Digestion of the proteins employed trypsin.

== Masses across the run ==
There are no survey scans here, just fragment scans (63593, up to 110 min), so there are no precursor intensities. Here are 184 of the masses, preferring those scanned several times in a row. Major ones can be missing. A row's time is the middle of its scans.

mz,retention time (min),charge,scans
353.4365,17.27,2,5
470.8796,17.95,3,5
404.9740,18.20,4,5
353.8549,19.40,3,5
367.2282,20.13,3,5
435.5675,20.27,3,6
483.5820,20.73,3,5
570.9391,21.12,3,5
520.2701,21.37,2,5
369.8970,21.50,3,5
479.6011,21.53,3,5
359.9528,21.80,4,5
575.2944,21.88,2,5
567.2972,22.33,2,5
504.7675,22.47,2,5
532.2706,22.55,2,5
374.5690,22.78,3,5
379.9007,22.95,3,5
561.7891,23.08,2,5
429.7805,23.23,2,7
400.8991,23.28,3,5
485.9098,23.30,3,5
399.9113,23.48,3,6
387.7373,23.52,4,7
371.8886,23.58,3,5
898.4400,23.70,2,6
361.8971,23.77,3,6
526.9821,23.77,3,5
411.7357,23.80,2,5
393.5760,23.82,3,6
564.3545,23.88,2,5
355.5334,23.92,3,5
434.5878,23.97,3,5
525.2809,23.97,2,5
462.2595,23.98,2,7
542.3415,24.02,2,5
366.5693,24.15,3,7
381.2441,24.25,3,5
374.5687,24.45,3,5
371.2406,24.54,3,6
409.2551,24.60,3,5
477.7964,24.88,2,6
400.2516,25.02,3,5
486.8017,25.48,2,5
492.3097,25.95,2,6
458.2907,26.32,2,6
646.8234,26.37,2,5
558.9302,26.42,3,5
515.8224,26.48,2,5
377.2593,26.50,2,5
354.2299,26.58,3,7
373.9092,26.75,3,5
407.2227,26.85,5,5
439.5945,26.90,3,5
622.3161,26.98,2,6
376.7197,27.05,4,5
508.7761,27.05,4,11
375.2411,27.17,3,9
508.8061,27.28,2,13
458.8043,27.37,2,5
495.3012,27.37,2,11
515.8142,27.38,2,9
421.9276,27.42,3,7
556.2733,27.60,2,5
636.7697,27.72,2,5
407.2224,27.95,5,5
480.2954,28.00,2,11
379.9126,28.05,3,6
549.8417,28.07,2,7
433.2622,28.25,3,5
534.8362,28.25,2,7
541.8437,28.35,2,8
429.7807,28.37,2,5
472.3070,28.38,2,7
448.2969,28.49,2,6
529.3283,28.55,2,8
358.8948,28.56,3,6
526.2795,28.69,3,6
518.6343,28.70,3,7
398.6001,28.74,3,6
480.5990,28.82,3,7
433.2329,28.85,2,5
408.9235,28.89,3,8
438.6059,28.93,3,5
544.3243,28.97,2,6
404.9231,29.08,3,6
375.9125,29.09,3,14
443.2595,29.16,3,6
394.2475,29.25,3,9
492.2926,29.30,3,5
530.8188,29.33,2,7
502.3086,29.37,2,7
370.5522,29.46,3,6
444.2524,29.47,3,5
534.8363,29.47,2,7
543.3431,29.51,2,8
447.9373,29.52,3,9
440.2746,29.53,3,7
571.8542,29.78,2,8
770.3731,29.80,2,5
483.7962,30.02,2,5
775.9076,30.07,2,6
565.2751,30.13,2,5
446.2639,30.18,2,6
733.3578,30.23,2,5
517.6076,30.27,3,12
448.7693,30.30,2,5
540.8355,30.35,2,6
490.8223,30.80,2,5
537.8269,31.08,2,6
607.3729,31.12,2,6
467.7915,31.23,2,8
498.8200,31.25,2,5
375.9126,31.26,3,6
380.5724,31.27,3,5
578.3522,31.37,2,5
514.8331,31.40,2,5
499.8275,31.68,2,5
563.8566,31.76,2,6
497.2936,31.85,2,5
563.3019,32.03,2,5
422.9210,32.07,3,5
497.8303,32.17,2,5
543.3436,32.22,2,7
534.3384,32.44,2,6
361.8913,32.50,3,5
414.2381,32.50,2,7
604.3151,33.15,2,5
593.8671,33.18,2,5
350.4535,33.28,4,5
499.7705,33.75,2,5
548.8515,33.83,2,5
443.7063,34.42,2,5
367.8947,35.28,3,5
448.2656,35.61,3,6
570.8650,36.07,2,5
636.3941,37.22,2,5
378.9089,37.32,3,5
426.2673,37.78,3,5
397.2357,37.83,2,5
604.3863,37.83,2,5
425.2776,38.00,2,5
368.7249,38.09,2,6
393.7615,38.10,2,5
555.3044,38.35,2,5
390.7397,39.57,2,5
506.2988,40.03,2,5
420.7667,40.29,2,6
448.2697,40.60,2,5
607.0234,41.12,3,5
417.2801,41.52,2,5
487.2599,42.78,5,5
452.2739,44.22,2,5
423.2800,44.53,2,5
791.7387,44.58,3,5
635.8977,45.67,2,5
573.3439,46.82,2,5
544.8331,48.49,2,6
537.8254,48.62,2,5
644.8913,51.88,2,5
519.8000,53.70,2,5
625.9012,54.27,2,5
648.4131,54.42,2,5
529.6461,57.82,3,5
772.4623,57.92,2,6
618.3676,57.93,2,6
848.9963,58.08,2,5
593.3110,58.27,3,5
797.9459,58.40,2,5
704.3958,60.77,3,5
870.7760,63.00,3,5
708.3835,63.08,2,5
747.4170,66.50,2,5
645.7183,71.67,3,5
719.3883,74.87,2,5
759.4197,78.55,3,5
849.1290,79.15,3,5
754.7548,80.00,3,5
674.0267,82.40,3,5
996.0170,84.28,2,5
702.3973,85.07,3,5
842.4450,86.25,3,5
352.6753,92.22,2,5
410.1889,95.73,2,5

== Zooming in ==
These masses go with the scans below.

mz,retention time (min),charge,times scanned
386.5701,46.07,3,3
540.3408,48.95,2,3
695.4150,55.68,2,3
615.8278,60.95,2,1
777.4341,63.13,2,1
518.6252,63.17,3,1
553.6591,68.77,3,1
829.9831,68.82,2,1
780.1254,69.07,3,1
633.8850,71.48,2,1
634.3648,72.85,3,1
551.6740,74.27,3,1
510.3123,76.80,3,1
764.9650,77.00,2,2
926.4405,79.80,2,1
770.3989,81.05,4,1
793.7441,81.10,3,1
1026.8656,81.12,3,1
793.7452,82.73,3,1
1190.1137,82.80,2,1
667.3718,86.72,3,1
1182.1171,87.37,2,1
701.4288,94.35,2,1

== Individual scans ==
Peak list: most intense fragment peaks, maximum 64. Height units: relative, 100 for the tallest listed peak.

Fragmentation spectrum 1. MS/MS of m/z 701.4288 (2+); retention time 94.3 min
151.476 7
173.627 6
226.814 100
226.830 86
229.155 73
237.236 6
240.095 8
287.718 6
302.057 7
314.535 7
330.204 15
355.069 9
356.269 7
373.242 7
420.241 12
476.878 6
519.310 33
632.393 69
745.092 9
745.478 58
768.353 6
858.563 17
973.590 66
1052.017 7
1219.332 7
Potential peptides:
#1 [TMTpro]-DVLLLDVTPL: firm, 99%
Peaks accounted for: y2 = 229.155, y3 = 330.204, b1 = 420.241, b2 = 519.310, b3 = 632.393, b4 = 745.478, b5 = 858.563, b6 = 973.590

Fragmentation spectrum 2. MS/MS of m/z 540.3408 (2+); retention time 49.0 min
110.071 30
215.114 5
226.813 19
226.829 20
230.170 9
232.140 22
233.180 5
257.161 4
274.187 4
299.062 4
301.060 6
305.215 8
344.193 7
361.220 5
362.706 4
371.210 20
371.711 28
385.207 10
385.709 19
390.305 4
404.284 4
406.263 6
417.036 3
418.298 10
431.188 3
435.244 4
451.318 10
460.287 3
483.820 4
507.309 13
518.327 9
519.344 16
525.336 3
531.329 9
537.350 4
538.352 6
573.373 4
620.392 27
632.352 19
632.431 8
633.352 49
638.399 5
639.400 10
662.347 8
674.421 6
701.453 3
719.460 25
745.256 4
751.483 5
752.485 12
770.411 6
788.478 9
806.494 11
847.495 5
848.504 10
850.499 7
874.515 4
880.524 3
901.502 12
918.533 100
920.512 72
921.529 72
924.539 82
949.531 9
Potential peptides:
#1 [TMTpro]-TTIVSVR: good, 90%
Peaks accounted for: y2 = 274.187, y3 = 361.220, y4 = 460.287, y5 = 573.373, y6 = 674.421, b1 = 406.263, b2 = 507.309, b3 = 620.392, b4 = 719.460, b5 = 806.494, y2-NH3 = 257.161, y3-NH3 = 344.193, b4-H2O = 701.453, b5-H2O = 788.478, p-H2O++ = 531.329, whole tag = 305.215

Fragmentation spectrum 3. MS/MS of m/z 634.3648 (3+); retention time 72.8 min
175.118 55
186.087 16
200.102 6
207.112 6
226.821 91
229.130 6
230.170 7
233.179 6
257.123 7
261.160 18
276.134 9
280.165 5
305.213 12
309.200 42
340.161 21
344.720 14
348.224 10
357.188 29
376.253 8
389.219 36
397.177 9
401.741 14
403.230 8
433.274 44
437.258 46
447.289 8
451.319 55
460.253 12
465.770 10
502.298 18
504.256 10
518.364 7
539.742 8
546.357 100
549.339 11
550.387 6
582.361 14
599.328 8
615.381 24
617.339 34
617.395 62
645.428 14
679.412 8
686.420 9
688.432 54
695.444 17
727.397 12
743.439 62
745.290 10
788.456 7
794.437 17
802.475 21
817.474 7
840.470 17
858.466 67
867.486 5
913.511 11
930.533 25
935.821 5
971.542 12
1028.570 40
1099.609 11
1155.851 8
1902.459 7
Potential peptides:
#1 [TMTpro]-QIAANAGLDGAIVLDR: firm, 99%
Peaks accounted for: y1 = 175.118, y3 = 403.230, y4 = 502.298, y5 = 615.381, y6 = 686.420, y7 = 743.439, y8 = 858.466, y9 = 971.542, y10 = 1028.570, y11 = 1099.609, b1 = 433.274, b2 = 546.357, b3 = 617.395, b4 = 688.432, b5 = 802.475, b7 = 930.533, b7-NH3 = 913.511, a2 = 518.364, int AN = 186.087, int AAN = 257.123, whole tag = 305.213

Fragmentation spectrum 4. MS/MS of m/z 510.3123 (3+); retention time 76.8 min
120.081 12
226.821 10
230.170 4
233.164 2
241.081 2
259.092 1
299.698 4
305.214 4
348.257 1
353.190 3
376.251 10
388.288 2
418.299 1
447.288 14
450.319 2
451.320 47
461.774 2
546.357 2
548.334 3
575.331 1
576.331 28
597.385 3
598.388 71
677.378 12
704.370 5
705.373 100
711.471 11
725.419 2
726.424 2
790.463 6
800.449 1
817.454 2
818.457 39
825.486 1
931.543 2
Potential peptides:
#1 [TMTpro]-AAEELIFK[TMTpro]: firm, 99%
Peaks accounted for: y1 = 451.320, y2 = 598.388, y2++ = 299.698, y3 = 711.471, b1 = 376.251, b2 = 447.288, b3 = 576.331, b4 = 705.373, b5 = 818.457, b6 = 931.543, b5-H2O = 800.449, a1 = 348.257, a3 = 548.334, a4 = 677.378, a5 = 790.463, int EE-H2O = 241.081, int EE = 259.092, imm. F = 120.081, whole tag = 305.214

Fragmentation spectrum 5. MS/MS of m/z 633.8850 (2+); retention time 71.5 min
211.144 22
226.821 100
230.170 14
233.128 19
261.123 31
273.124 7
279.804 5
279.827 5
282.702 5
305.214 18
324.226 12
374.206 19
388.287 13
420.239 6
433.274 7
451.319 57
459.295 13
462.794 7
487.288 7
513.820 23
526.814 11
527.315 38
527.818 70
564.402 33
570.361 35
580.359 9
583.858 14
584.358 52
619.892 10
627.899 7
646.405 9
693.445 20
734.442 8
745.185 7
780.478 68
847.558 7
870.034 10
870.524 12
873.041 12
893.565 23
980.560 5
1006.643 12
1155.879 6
Potential peptides:
#1 YPLISELK[TMTpro]: firm, 99%
Peaks accounted for: y1 = 451.319, y2 = 564.402, y3 = 693.445, y4 = 780.478, y5 = 893.565, y6 = 1006.643, b2 = 261.123, b3 = 374.206, b4 = 487.288, a2 = 233.128, a4 = 459.295, int PLI = 324.226, whole tag = 305.214

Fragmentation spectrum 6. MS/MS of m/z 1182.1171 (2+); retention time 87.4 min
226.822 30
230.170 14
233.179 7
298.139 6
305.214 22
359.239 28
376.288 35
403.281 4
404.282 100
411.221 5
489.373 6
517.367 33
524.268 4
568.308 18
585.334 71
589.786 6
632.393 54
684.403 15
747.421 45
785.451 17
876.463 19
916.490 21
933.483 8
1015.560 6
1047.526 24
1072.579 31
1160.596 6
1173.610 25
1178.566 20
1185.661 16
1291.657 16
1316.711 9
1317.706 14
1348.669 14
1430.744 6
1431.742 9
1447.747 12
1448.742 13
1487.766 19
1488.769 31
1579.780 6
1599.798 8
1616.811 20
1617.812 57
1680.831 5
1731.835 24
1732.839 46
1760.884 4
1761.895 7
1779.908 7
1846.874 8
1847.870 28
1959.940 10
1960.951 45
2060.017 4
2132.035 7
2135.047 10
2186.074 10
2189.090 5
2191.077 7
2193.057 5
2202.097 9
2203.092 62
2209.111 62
Potential peptides:
#1 [TMTpro]-VIDDEGNMLGVMTVPEALR: firm, 99%
Peaks accounted for: y3 = 359.239, y5 = 585.334, y6 = 684.403, y7 = 785.451, y8 = 916.490, y9 = 1015.560, y10 = 1072.579, y11 = 1185.661, y12 = 1316.711, y13 = 1430.744, y14 = 1487.766, y15 = 1616.811, y16 = 1731.835, y17 = 1846.874, y18 = 1959.940, b1 = 404.282, b2 = 517.367, b3 = 632.393, b4 = 747.421, b5 = 876.463, b6 = 933.483, b7 = 1047.526, b8 = 1178.566, b9 = 1291.657, b10 = 1348.669, b11 = 1447.747, y5-NH3 = 568.308, y15-NH3 = 1599.798, b14-H2O = 1760.884, a1 = 376.288, a2 = 489.373, p-NH3++ = 1173.610, int PEA = 298.139, int PEAL = 411.221, whole tag = 305.214, y12 iso1 = 1317.706, y13 iso1 = 1431.742, b11 iso1 = 1448.742, y14 iso1 = 1488.769, y16 iso1 = 1732.839, b14-H2O iso1 = 1761.895

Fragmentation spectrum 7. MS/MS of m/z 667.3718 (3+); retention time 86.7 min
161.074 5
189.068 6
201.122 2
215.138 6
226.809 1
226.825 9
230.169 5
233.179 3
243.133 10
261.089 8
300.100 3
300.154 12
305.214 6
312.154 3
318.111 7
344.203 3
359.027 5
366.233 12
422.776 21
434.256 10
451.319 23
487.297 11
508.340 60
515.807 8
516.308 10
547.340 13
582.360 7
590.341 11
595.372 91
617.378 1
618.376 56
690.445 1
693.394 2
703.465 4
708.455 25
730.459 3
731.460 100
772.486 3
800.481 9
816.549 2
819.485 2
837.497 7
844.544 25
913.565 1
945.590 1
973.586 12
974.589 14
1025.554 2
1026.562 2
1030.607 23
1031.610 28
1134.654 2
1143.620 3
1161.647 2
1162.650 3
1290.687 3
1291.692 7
Potential peptides:
#1 [TMTpro]-DLGPIIDDFQMK[TMTpro]: good, 90%
Peaks accounted for: y1 = 451.319, y2 = 582.360, b3 = 590.341, b5 = 800.481, b6 = 913.565, b8 = 1143.620, b9 = 1290.687, y3-NH3 = 693.394, a5 = 772.486, whole tag = 305.214
Further peaks fit a co-eluting peptide: [TMTpro]-ELALLEGMEISGK[TMTpro]/3 at m/z 666.72, with y2 = 508.340, b2 = 547.340, y3 = 595.372, b3 = 618.376, y4 = 708.455, b4 = 731.460, y5 = 837.497, b5 = 844.544, b6 = 973.586, y7 = 1025.554, b7 = 1030.607, b8 = 1161.647

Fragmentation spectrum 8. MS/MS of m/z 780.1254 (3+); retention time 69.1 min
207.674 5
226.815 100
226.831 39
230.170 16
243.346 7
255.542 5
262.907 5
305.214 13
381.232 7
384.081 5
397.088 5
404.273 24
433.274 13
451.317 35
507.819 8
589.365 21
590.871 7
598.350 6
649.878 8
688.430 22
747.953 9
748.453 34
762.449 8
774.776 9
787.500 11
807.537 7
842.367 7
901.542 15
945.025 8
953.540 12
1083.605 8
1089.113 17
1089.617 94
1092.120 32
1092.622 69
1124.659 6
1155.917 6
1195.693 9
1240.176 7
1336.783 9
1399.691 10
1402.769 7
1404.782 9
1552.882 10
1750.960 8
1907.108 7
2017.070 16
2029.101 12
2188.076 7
Potential peptides:
#1 [TMTpro]-QGVVVNIEATTDSIRK[TMTpro]: firm, 99%
Peaks accounted for: y1 = 451.317, y4 = 807.537, y4++ = 404.273, y7 = 1124.659, y8 = 1195.693, y8++ = 598.350, y15++ = 953.540, b1 = 433.274, b3 = 589.365, b4 = 688.430, b5 = 787.500, b6 = 901.542, y15-NH3++ = 945.025, whole tag = 305.214

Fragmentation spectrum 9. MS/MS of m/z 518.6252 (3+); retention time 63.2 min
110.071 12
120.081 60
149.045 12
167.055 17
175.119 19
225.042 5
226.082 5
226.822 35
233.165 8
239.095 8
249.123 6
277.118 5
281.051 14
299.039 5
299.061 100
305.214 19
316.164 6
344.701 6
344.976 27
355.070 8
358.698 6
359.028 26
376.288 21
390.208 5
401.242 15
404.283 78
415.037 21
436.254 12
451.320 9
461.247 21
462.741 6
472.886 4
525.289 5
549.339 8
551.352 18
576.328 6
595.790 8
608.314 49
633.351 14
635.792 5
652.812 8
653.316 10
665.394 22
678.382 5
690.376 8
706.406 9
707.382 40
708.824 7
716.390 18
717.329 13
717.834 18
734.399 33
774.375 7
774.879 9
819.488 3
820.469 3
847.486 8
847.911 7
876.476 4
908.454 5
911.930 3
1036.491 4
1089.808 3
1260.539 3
Potential peptides:
#1 [TMTpro]-VDGGTIVFANTR: firm, 99%
Peaks accounted for: y1 = 175.119, y3 = 390.208, y4 = 461.247, y5 = 608.314, y6 = 707.382, y7 = 820.469, b1 = 404.283, b3 = 576.328, b4 = 633.351, b5 = 734.399, b6 = 847.486, b5-H2O = 716.390, a1 = 376.288, a5 = 706.406, a6 = 819.488, imm. F = 120.081, whole tag = 305.214

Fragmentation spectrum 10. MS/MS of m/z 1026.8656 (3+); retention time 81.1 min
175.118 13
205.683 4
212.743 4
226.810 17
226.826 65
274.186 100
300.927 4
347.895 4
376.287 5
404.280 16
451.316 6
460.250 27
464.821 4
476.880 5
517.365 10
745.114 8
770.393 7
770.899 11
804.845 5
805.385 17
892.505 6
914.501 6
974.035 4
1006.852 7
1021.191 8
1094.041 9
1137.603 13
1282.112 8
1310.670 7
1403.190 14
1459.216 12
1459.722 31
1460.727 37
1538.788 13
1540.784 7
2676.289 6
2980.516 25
Potential peptides:
#1 [TMTpro]-VLPYDRFETDK[TMTpro]WDVMDADVR: good, 90%
Peaks accounted for: y1 = 175.118, y2 = 274.186, y4 = 460.250, y7 = 805.385, y10 = 1538.788, y15++ = 1094.041, b1 = 404.280, b2 = 517.365, b5 = 892.505, b10 = 1540.784, b10++ = 770.899, b13++ = 1137.603, b18++ = 1403.190, a1 = 376.287, p-NH3+++ = 1021.191

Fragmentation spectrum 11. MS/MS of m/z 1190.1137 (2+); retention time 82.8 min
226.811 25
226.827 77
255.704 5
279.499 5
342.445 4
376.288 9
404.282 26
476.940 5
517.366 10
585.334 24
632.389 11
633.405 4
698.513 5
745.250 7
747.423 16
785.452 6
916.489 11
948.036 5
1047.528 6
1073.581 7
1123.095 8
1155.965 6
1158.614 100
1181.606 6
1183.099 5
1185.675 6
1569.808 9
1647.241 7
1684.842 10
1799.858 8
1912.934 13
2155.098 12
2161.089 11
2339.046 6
Compared with scan 6, this peptide measures about 15.99 Da heavier. Recurring here: that scan's b2, b3, b4, b7, y5, y7, y8 and y11.
Potential peptides:
#1 [TMTpro]-VIDDEGNM[Oxidation]LGVMTVPEALR: firm, 98%
Peaks accounted for: y5 = 585.334, y7 = 785.452, y8 = 916.489, y11 = 1185.675, b1 = 404.282, b2 = 517.366, b3 = 632.389, b4 = 747.423, b7 = 1047.528, a1 = 376.288, p-NH3++ = 1181.606

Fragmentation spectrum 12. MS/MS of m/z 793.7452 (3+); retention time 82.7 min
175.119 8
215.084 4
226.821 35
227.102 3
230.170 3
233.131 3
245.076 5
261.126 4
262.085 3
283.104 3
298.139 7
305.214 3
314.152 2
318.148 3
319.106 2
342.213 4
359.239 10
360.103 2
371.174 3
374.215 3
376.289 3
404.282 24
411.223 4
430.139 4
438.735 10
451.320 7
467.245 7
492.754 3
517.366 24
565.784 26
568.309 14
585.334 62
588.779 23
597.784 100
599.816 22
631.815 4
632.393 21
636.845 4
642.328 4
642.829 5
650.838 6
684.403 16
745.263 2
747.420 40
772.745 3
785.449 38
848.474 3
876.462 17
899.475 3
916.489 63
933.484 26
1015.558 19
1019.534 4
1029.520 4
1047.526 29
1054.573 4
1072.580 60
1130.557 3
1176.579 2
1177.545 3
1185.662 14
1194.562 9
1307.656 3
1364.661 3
The same neutral mass as scan 11, at another charge and at about the same time. The peaks in common include scan 11's b2, b3, b4, b7, y5, y7, y8 and y11.
Potential peptides:
#1 [TMTpro]-VIDDEGNM[Oxidation]LGVMTVPEALR: firm, 99%
Peaks accounted for: y1 = 175.119, y3 = 359.239, y5 = 585.334, y6 = 684.403, y7 = 785.449, y8 = 916.489, y9 = 1015.558, y10 = 1072.580, y11 = 1185.662, b1 = 404.282, b2 = 517.366, b3 = 632.393, b4 = 747.420, b5 = 876.462, b6 = 933.484, b7 = 1047.526, b8 = 1194.562, b9 = 1307.656, b10 = 1364.661, y3-NH3 = 342.213, y5-NH3 = 568.309, y10-H2O = 1054.573, b7-H2O = 1029.520, b8-CH4SO = 1130.557, a1 = 376.289, a7 = 1019.534, int PE = 227.102, int M[Oxidation]L-CO = 233.131, int DE = 245.076, int M[Oxidation]L = 261.126, int NM[Oxidation] = 262.085, int PEA = 298.139, int M[Oxidation]LG = 318.148, int GNM[Oxidation] = 319.106, int DDE = 360.103, int PEAL = 411.223, whole tag = 305.214

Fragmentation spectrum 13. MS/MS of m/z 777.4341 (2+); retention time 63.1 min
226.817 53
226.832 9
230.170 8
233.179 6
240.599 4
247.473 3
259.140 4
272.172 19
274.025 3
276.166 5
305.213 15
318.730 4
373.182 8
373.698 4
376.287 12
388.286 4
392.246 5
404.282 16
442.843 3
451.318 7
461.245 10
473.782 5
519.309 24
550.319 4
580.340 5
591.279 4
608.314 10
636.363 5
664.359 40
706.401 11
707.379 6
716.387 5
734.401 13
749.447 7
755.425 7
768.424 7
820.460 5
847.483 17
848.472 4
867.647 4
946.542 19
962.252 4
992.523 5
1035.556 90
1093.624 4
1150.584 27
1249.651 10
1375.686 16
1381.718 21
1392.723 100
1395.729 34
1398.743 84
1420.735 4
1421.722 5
The same neutral mass as scan 9, at another charge and at about the same time. Shared peaks include that scan's b1, b5, b6, y4, y5, y6 and y7.
Potential peptides:
#1 [TMTpro]-VDGGTIVFANTR: firm, 99%
Peaks accounted for: y2 = 276.166, y4 = 461.245, y5 = 608.314, y6 = 707.379, y7 = 820.460, y10 = 1035.556, y11 = 1150.584, b1 = 404.282, b2 = 519.309, b5 = 734.401, b6 = 847.483, b7 = 946.542, b8 = 1093.624, y2-NH3 = 259.140, y3-NH3 = 373.182, b5-H2O = 716.387, a1 = 376.287, a5 = 706.401, p-H2O++ = 768.424, whole tag = 305.213

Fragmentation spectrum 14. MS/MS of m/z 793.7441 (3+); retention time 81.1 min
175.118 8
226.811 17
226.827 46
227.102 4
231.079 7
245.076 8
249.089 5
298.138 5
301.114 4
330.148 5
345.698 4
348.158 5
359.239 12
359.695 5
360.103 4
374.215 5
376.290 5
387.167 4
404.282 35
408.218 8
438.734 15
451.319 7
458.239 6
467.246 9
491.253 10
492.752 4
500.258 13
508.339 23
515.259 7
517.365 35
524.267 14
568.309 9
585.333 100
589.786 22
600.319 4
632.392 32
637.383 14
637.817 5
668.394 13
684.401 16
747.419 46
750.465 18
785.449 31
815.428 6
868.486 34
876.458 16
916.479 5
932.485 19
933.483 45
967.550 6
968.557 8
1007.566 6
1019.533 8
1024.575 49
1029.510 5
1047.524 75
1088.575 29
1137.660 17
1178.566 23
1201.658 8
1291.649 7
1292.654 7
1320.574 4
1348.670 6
The same neutral mass as scan 11, at another charge, but 2 min earlier. A modification may sit on another residue here, which would move the fragments between the two sites. Shared peaks include scan 11's b1, b2, b3, b4, b7, y5 and y7.
Potential peptides:
#1 [TMTpro]-VIDDEGNMLGVM[Oxidation]TVPEALR: firm, 99%
Peaks accounted for: y1 = 175.118, y3 = 359.239, y5 = 585.333, y6 = 684.401, y7 = 785.449, y8 = 932.485, y10 = 1088.575, y11 = 1201.658, b1 = 404.282, b2 = 517.365, b3 = 632.392, b4 = 747.419, b5 = 876.458, b6 = 933.483, b7 = 1047.524, b8 = 1178.566, b9 = 1291.649, b10 = 1348.670, y5-NH3 = 568.309, y8-CH4SO = 868.486, y9-CH4SO = 967.550, y10-CH4SO = 1024.575, y11-CH4SO = 1137.660, b7-H2O = 1029.510, a1 = 376.290, a7 = 1019.533, int PE = 227.102, int M[Oxidation]T-H2O = 231.079, int DE = 245.076, int M[Oxidation]T = 249.089, int PEA = 298.138, int EGN = 301.114, int VM[Oxidation]T-H2O = 330.148, int VM[Oxidation]T = 348.158, int DDE = 360.103, b9 iso1 = 1292.654
Further peaks fit a co-eluting peptide: [TMTpro]-SLYM[Oxidation]TTVTADNILEGK[TMTpro]/3 at m/z 794.10, with y1 = 451.319, y2 = 508.339, y3 = 637.383, b3 = 668.394, y4 = 750.465, b4 = 815.428, b5 = 916.479

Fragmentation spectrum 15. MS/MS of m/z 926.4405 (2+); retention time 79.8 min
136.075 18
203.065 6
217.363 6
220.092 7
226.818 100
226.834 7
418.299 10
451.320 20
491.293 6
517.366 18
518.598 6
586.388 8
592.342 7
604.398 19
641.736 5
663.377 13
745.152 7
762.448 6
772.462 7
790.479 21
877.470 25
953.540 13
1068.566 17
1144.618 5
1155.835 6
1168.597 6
Potential peptides:
#1 [TMTpro]-LVSWYDNETGYSN: firm, 99%
Peaks accounted for: y2 = 220.092, b1 = 418.299, b2 = 517.366, b3 = 604.398, b4 = 790.479, b5 = 953.540, b6 = 1068.566, y2-NH3 = 203.065, b3-H2O = 586.388, b4-H2O = 772.462, imm. Y = 136.075

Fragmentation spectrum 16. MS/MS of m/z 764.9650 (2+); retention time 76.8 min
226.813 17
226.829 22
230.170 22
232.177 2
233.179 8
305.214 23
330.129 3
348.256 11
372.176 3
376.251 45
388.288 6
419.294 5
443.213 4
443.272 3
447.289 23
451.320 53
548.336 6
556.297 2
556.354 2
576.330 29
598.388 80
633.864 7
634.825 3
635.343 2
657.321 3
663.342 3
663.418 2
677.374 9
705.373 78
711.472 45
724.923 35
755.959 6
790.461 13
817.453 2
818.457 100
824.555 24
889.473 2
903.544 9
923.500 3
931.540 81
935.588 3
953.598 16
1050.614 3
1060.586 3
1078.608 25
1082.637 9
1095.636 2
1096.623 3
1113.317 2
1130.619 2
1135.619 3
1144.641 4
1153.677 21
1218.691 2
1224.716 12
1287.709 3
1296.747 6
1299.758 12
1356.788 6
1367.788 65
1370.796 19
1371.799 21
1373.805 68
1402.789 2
The same neutral mass as scan 4, at another charge and at about the same time. Recurring here: scan 4's b2, b3, b4, b5, b6, y1, y2 and y3.
Potential peptides:
#1 [TMTpro]-AAEELIFK[TMTpro]: firm, 99%
Peaks accounted for: y1 = 451.320, y2 = 598.388, y3 = 711.472, y4 = 824.555, y5 = 953.598, y6 = 1082.637, y7 = 1153.677, b1 = 376.251, b2 = 447.289, b3 = 576.330, b4 = 705.373, b5 = 818.457, b6 = 931.540, b7 = 1078.608, y5-H2O = 935.588, a1 = 348.256, a2 = 419.294, a3 = 548.336, a4 = 677.374, a5 = 790.461, a6 = 903.544, a7 = 1050.614, p-H2O++ = 755.959, int AEE = 330.129, int EEL = 372.176, int AEEL = 443.213, whole tag = 305.214

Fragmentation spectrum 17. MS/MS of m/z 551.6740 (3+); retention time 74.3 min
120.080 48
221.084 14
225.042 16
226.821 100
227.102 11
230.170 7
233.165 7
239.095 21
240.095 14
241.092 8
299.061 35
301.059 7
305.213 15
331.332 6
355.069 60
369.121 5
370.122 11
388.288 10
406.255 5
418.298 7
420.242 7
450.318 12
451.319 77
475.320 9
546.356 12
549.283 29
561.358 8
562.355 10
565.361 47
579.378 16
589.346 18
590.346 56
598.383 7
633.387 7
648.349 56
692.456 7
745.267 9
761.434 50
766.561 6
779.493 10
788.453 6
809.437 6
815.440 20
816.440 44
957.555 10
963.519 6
Potential peptides:
#1 [TMTpro]-DEVILTLNK[TMTpro]: firm, 99%
Peaks accounted for: y1 = 451.319, y2 = 565.361, y4 = 779.493, b1 = 420.242, b2 = 549.283, b3 = 648.349, b4 = 761.434, b6-H2O = 957.555, whole tag = 305.213

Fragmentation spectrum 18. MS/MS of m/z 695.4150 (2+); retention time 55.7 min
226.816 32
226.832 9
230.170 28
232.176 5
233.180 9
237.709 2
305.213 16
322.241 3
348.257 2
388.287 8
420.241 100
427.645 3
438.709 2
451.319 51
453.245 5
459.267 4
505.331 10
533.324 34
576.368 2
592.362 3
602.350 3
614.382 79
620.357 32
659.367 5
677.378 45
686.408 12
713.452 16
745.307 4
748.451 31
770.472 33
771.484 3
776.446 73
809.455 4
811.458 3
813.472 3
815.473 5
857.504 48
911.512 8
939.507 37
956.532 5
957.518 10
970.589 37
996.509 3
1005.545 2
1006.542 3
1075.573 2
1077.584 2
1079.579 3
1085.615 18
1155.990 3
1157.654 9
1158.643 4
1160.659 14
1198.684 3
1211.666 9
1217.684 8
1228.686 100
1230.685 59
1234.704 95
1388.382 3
Potential peptides:
#1 [TMTpro]-DISGVYK[TMTpro]: firm, 99%
Peaks accounted for: y1 = 451.319, y2 = 614.382, y3 = 713.452, y4 = 770.472, y5 = 857.504, y6 = 970.589, b1 = 420.241, b2 = 533.324, b3 = 620.357, b4 = 677.378, b5 = 776.446, b6 = 939.507, b3-H2O = 602.350, b4-H2O = 659.367, a2 = 505.331, a3 = 592.362, a5 = 748.451, a6 = 911.512, p-H2O++ = 686.408, whole tag = 305.213

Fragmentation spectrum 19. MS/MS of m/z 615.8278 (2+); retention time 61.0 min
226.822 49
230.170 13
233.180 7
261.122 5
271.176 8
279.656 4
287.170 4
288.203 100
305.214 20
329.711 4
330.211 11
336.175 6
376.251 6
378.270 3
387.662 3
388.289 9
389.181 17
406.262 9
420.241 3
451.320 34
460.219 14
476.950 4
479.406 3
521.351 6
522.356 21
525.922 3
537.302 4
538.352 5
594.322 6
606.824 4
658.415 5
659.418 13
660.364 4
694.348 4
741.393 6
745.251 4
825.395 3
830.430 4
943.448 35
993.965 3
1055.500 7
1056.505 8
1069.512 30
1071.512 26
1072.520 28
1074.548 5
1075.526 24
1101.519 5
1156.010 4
Potential peptides:
#1 [TMTpro]-TMGFSDLR: firm, 98%
Peaks accounted for: y2 = 288.203, y6 = 694.348, y7 = 825.395, b1 = 406.262, b2 = 537.302, b3 = 594.322, b4 = 741.393, b6 = 943.448, y2-NH3 = 271.176, a1 = 378.270, p-H2O++ = 606.824, whole tag = 305.214

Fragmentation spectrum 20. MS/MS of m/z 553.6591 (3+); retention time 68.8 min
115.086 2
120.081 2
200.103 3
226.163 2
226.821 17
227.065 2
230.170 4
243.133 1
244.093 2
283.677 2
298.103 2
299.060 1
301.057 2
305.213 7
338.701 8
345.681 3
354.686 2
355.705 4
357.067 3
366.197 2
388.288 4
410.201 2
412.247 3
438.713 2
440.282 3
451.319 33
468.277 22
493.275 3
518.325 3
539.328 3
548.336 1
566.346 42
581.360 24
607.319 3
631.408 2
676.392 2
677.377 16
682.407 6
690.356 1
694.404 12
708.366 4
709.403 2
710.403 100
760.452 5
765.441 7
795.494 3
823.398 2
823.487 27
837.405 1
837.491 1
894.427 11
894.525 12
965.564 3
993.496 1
Potential peptides:
#1 [TMTpro]-YLELAAQDK[TMTpro]: firm, 99%
Peaks accounted for: y1 = 451.319, y1++ = 226.163, y2 = 566.346, y2++ = 283.677, y3 = 694.404, y4 = 765.441, b1 = 468.277, b2 = 581.360, b3 = 710.403, b4 = 823.487, b5 = 894.525, b6 = 965.564, y2-H2O = 548.336, y3-H2O = 676.392, y3-NH3 = 677.377, y3-H2O++ = 338.701, a1 = 440.282, a3 = 682.407, a4 = 795.494, int AQ = 200.103, int LE = 243.133, int QD = 244.093, whole tag = 305.213

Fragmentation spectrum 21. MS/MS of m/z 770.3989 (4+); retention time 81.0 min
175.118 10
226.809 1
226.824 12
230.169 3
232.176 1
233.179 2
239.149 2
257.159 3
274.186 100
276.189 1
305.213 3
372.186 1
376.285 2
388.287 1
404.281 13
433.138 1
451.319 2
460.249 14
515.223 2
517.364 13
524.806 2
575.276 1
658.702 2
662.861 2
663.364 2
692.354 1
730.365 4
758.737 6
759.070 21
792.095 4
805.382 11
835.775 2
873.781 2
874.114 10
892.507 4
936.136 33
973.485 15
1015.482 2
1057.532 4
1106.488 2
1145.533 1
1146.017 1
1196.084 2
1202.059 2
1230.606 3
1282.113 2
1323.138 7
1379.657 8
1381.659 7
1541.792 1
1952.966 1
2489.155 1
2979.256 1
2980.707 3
Same neutral mass as scan 10, in a different charge state and at about the same time. The peaks in common include scan 10's b1, b2, b5, y1, y2, y4 and y7.
Potential peptides:
#1 [TMTpro]-VLPYDRFETDK[TMTpro]WDVMDADVR: firm, 99%
Peaks accounted for: y1 = 175.118, y2 = 274.186, y4 = 460.249, y5 = 575.276, y7 = 805.382, y9 = 1106.488, b1 = 404.281, b2 = 517.364, b5 = 892.507, b6++ = 524.806, b8++ = 662.861, b13+++ = 758.737, b16+++ = 873.781, y2-NH3 = 257.159, y3-NH3 = 372.186, a1 = 376.285, int MDAD = 433.138, whole tag = 305.213, b8++ iso1 = 663.364

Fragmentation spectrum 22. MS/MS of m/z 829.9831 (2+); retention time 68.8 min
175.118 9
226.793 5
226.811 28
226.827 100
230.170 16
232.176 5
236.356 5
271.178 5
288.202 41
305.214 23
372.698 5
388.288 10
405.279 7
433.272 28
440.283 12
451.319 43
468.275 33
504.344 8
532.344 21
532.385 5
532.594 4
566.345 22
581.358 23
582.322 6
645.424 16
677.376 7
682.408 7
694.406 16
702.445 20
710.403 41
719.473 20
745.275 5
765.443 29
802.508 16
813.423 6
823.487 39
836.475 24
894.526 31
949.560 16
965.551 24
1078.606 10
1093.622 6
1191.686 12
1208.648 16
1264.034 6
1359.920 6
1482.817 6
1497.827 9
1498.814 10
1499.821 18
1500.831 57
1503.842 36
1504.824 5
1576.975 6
The same neutral mass as scan 20, at another charge and at about the same time. Recurring here: scan 20's b3, b4, b5, b6, y1, y2, y3 and y4.
Potential peptides:
#1 [TMTpro]-YLELAAQDK[TMTpro]: firm, 99%
Peaks accounted for: y1 = 451.319, y2 = 566.345, y3 = 694.406, y4 = 765.443, y5 = 836.475, y6 = 949.560, y7 = 1078.606, y8 = 1191.686, b1 = 468.275, b2 = 581.358, b3 = 710.403, b4 = 823.487, b5 = 894.526, b6 = 965.551, b7 = 1093.622, b8 = 1208.648, y3-NH3 = 677.376, a1 = 440.283, a3 = 682.408, whole tag = 305.214

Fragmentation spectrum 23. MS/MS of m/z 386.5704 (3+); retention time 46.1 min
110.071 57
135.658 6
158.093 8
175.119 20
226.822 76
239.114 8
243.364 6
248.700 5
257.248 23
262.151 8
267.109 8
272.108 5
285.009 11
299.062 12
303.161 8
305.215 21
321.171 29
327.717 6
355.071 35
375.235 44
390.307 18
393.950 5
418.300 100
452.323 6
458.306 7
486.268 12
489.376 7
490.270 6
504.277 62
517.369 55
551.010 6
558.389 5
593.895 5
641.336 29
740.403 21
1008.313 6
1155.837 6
Potential peptides:
#1 [TMTpro]-LVHELSR: firm, 99%
Peaks accounted for: y1 = 175.119, y2 = 262.151, y3 = 375.235, y4 = 504.277, y5 = 641.336, y5++ = 321.171, y6 = 740.403, b1 = 418.300, b2 = 517.369, b3++ = 327.717, y1-NH3 = 158.093, y4-H2O = 486.268, a1 = 390.307, a2 = 489.376, int HE-CO = 239.114, int HE = 267.109, imm. H = 110.071, whole tag = 305.215

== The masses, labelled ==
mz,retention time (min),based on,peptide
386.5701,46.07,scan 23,[TMTpro]-LVHELSR
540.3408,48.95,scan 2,[TMTpro]-TTIVSVR
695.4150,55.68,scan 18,[TMTpro]-DISGVYK[TMTpro]
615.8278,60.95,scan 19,[TMTpro]-TMGFSDLR
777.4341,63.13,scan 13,[TMTpro]-VDGGTIVFANTR
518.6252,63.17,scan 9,[TMTpro]-VDGGTIVFANTR
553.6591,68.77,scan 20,[TMTpro]-YLELAAQDK[TMTpro]
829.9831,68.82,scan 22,[TMTpro]-YLELAAQDK[TMTpro]
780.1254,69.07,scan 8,[TMTpro]-QGVVVNIEATTDSIRK[TMTpro]
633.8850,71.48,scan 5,YPLISELK[TMTpro]
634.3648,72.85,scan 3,[TMTpro]-QIAANAGLDGAIVLDR
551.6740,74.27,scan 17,[TMTpro]-DEVILTLNK[TMTpro]
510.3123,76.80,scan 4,[TMTpro]-AAEELIFK[TMTpro]
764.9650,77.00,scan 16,[TMTpro]-AAEELIFK[TMTpro]
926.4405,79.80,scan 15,[TMTpro]-LVSWYDNETGYSN
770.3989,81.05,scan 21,[TMTpro]-VLPYDRFETDK[TMTpro]WDVMDADVR
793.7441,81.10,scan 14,[TMTpro]-VIDDEGNMLGVM[Oxidation]TVPEALR
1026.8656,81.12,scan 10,[TMTpro]-VLPYDRFETDK[TMTpro]WDVMDADVR
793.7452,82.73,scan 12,[TMTpro]-VIDDEGNM[Oxidation]LGVMTVPEALR
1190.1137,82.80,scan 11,[TMTpro]-VIDDEGNM[Oxidation]LGVMTVPEALR
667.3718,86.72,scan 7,[TMTpro]-DLGPIIDDFQMK[TMTpro]
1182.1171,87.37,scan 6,[TMTpro]-VIDDEGNMLGVMTVPEALR
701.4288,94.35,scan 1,[TMTpro]-DVLLLDVTPL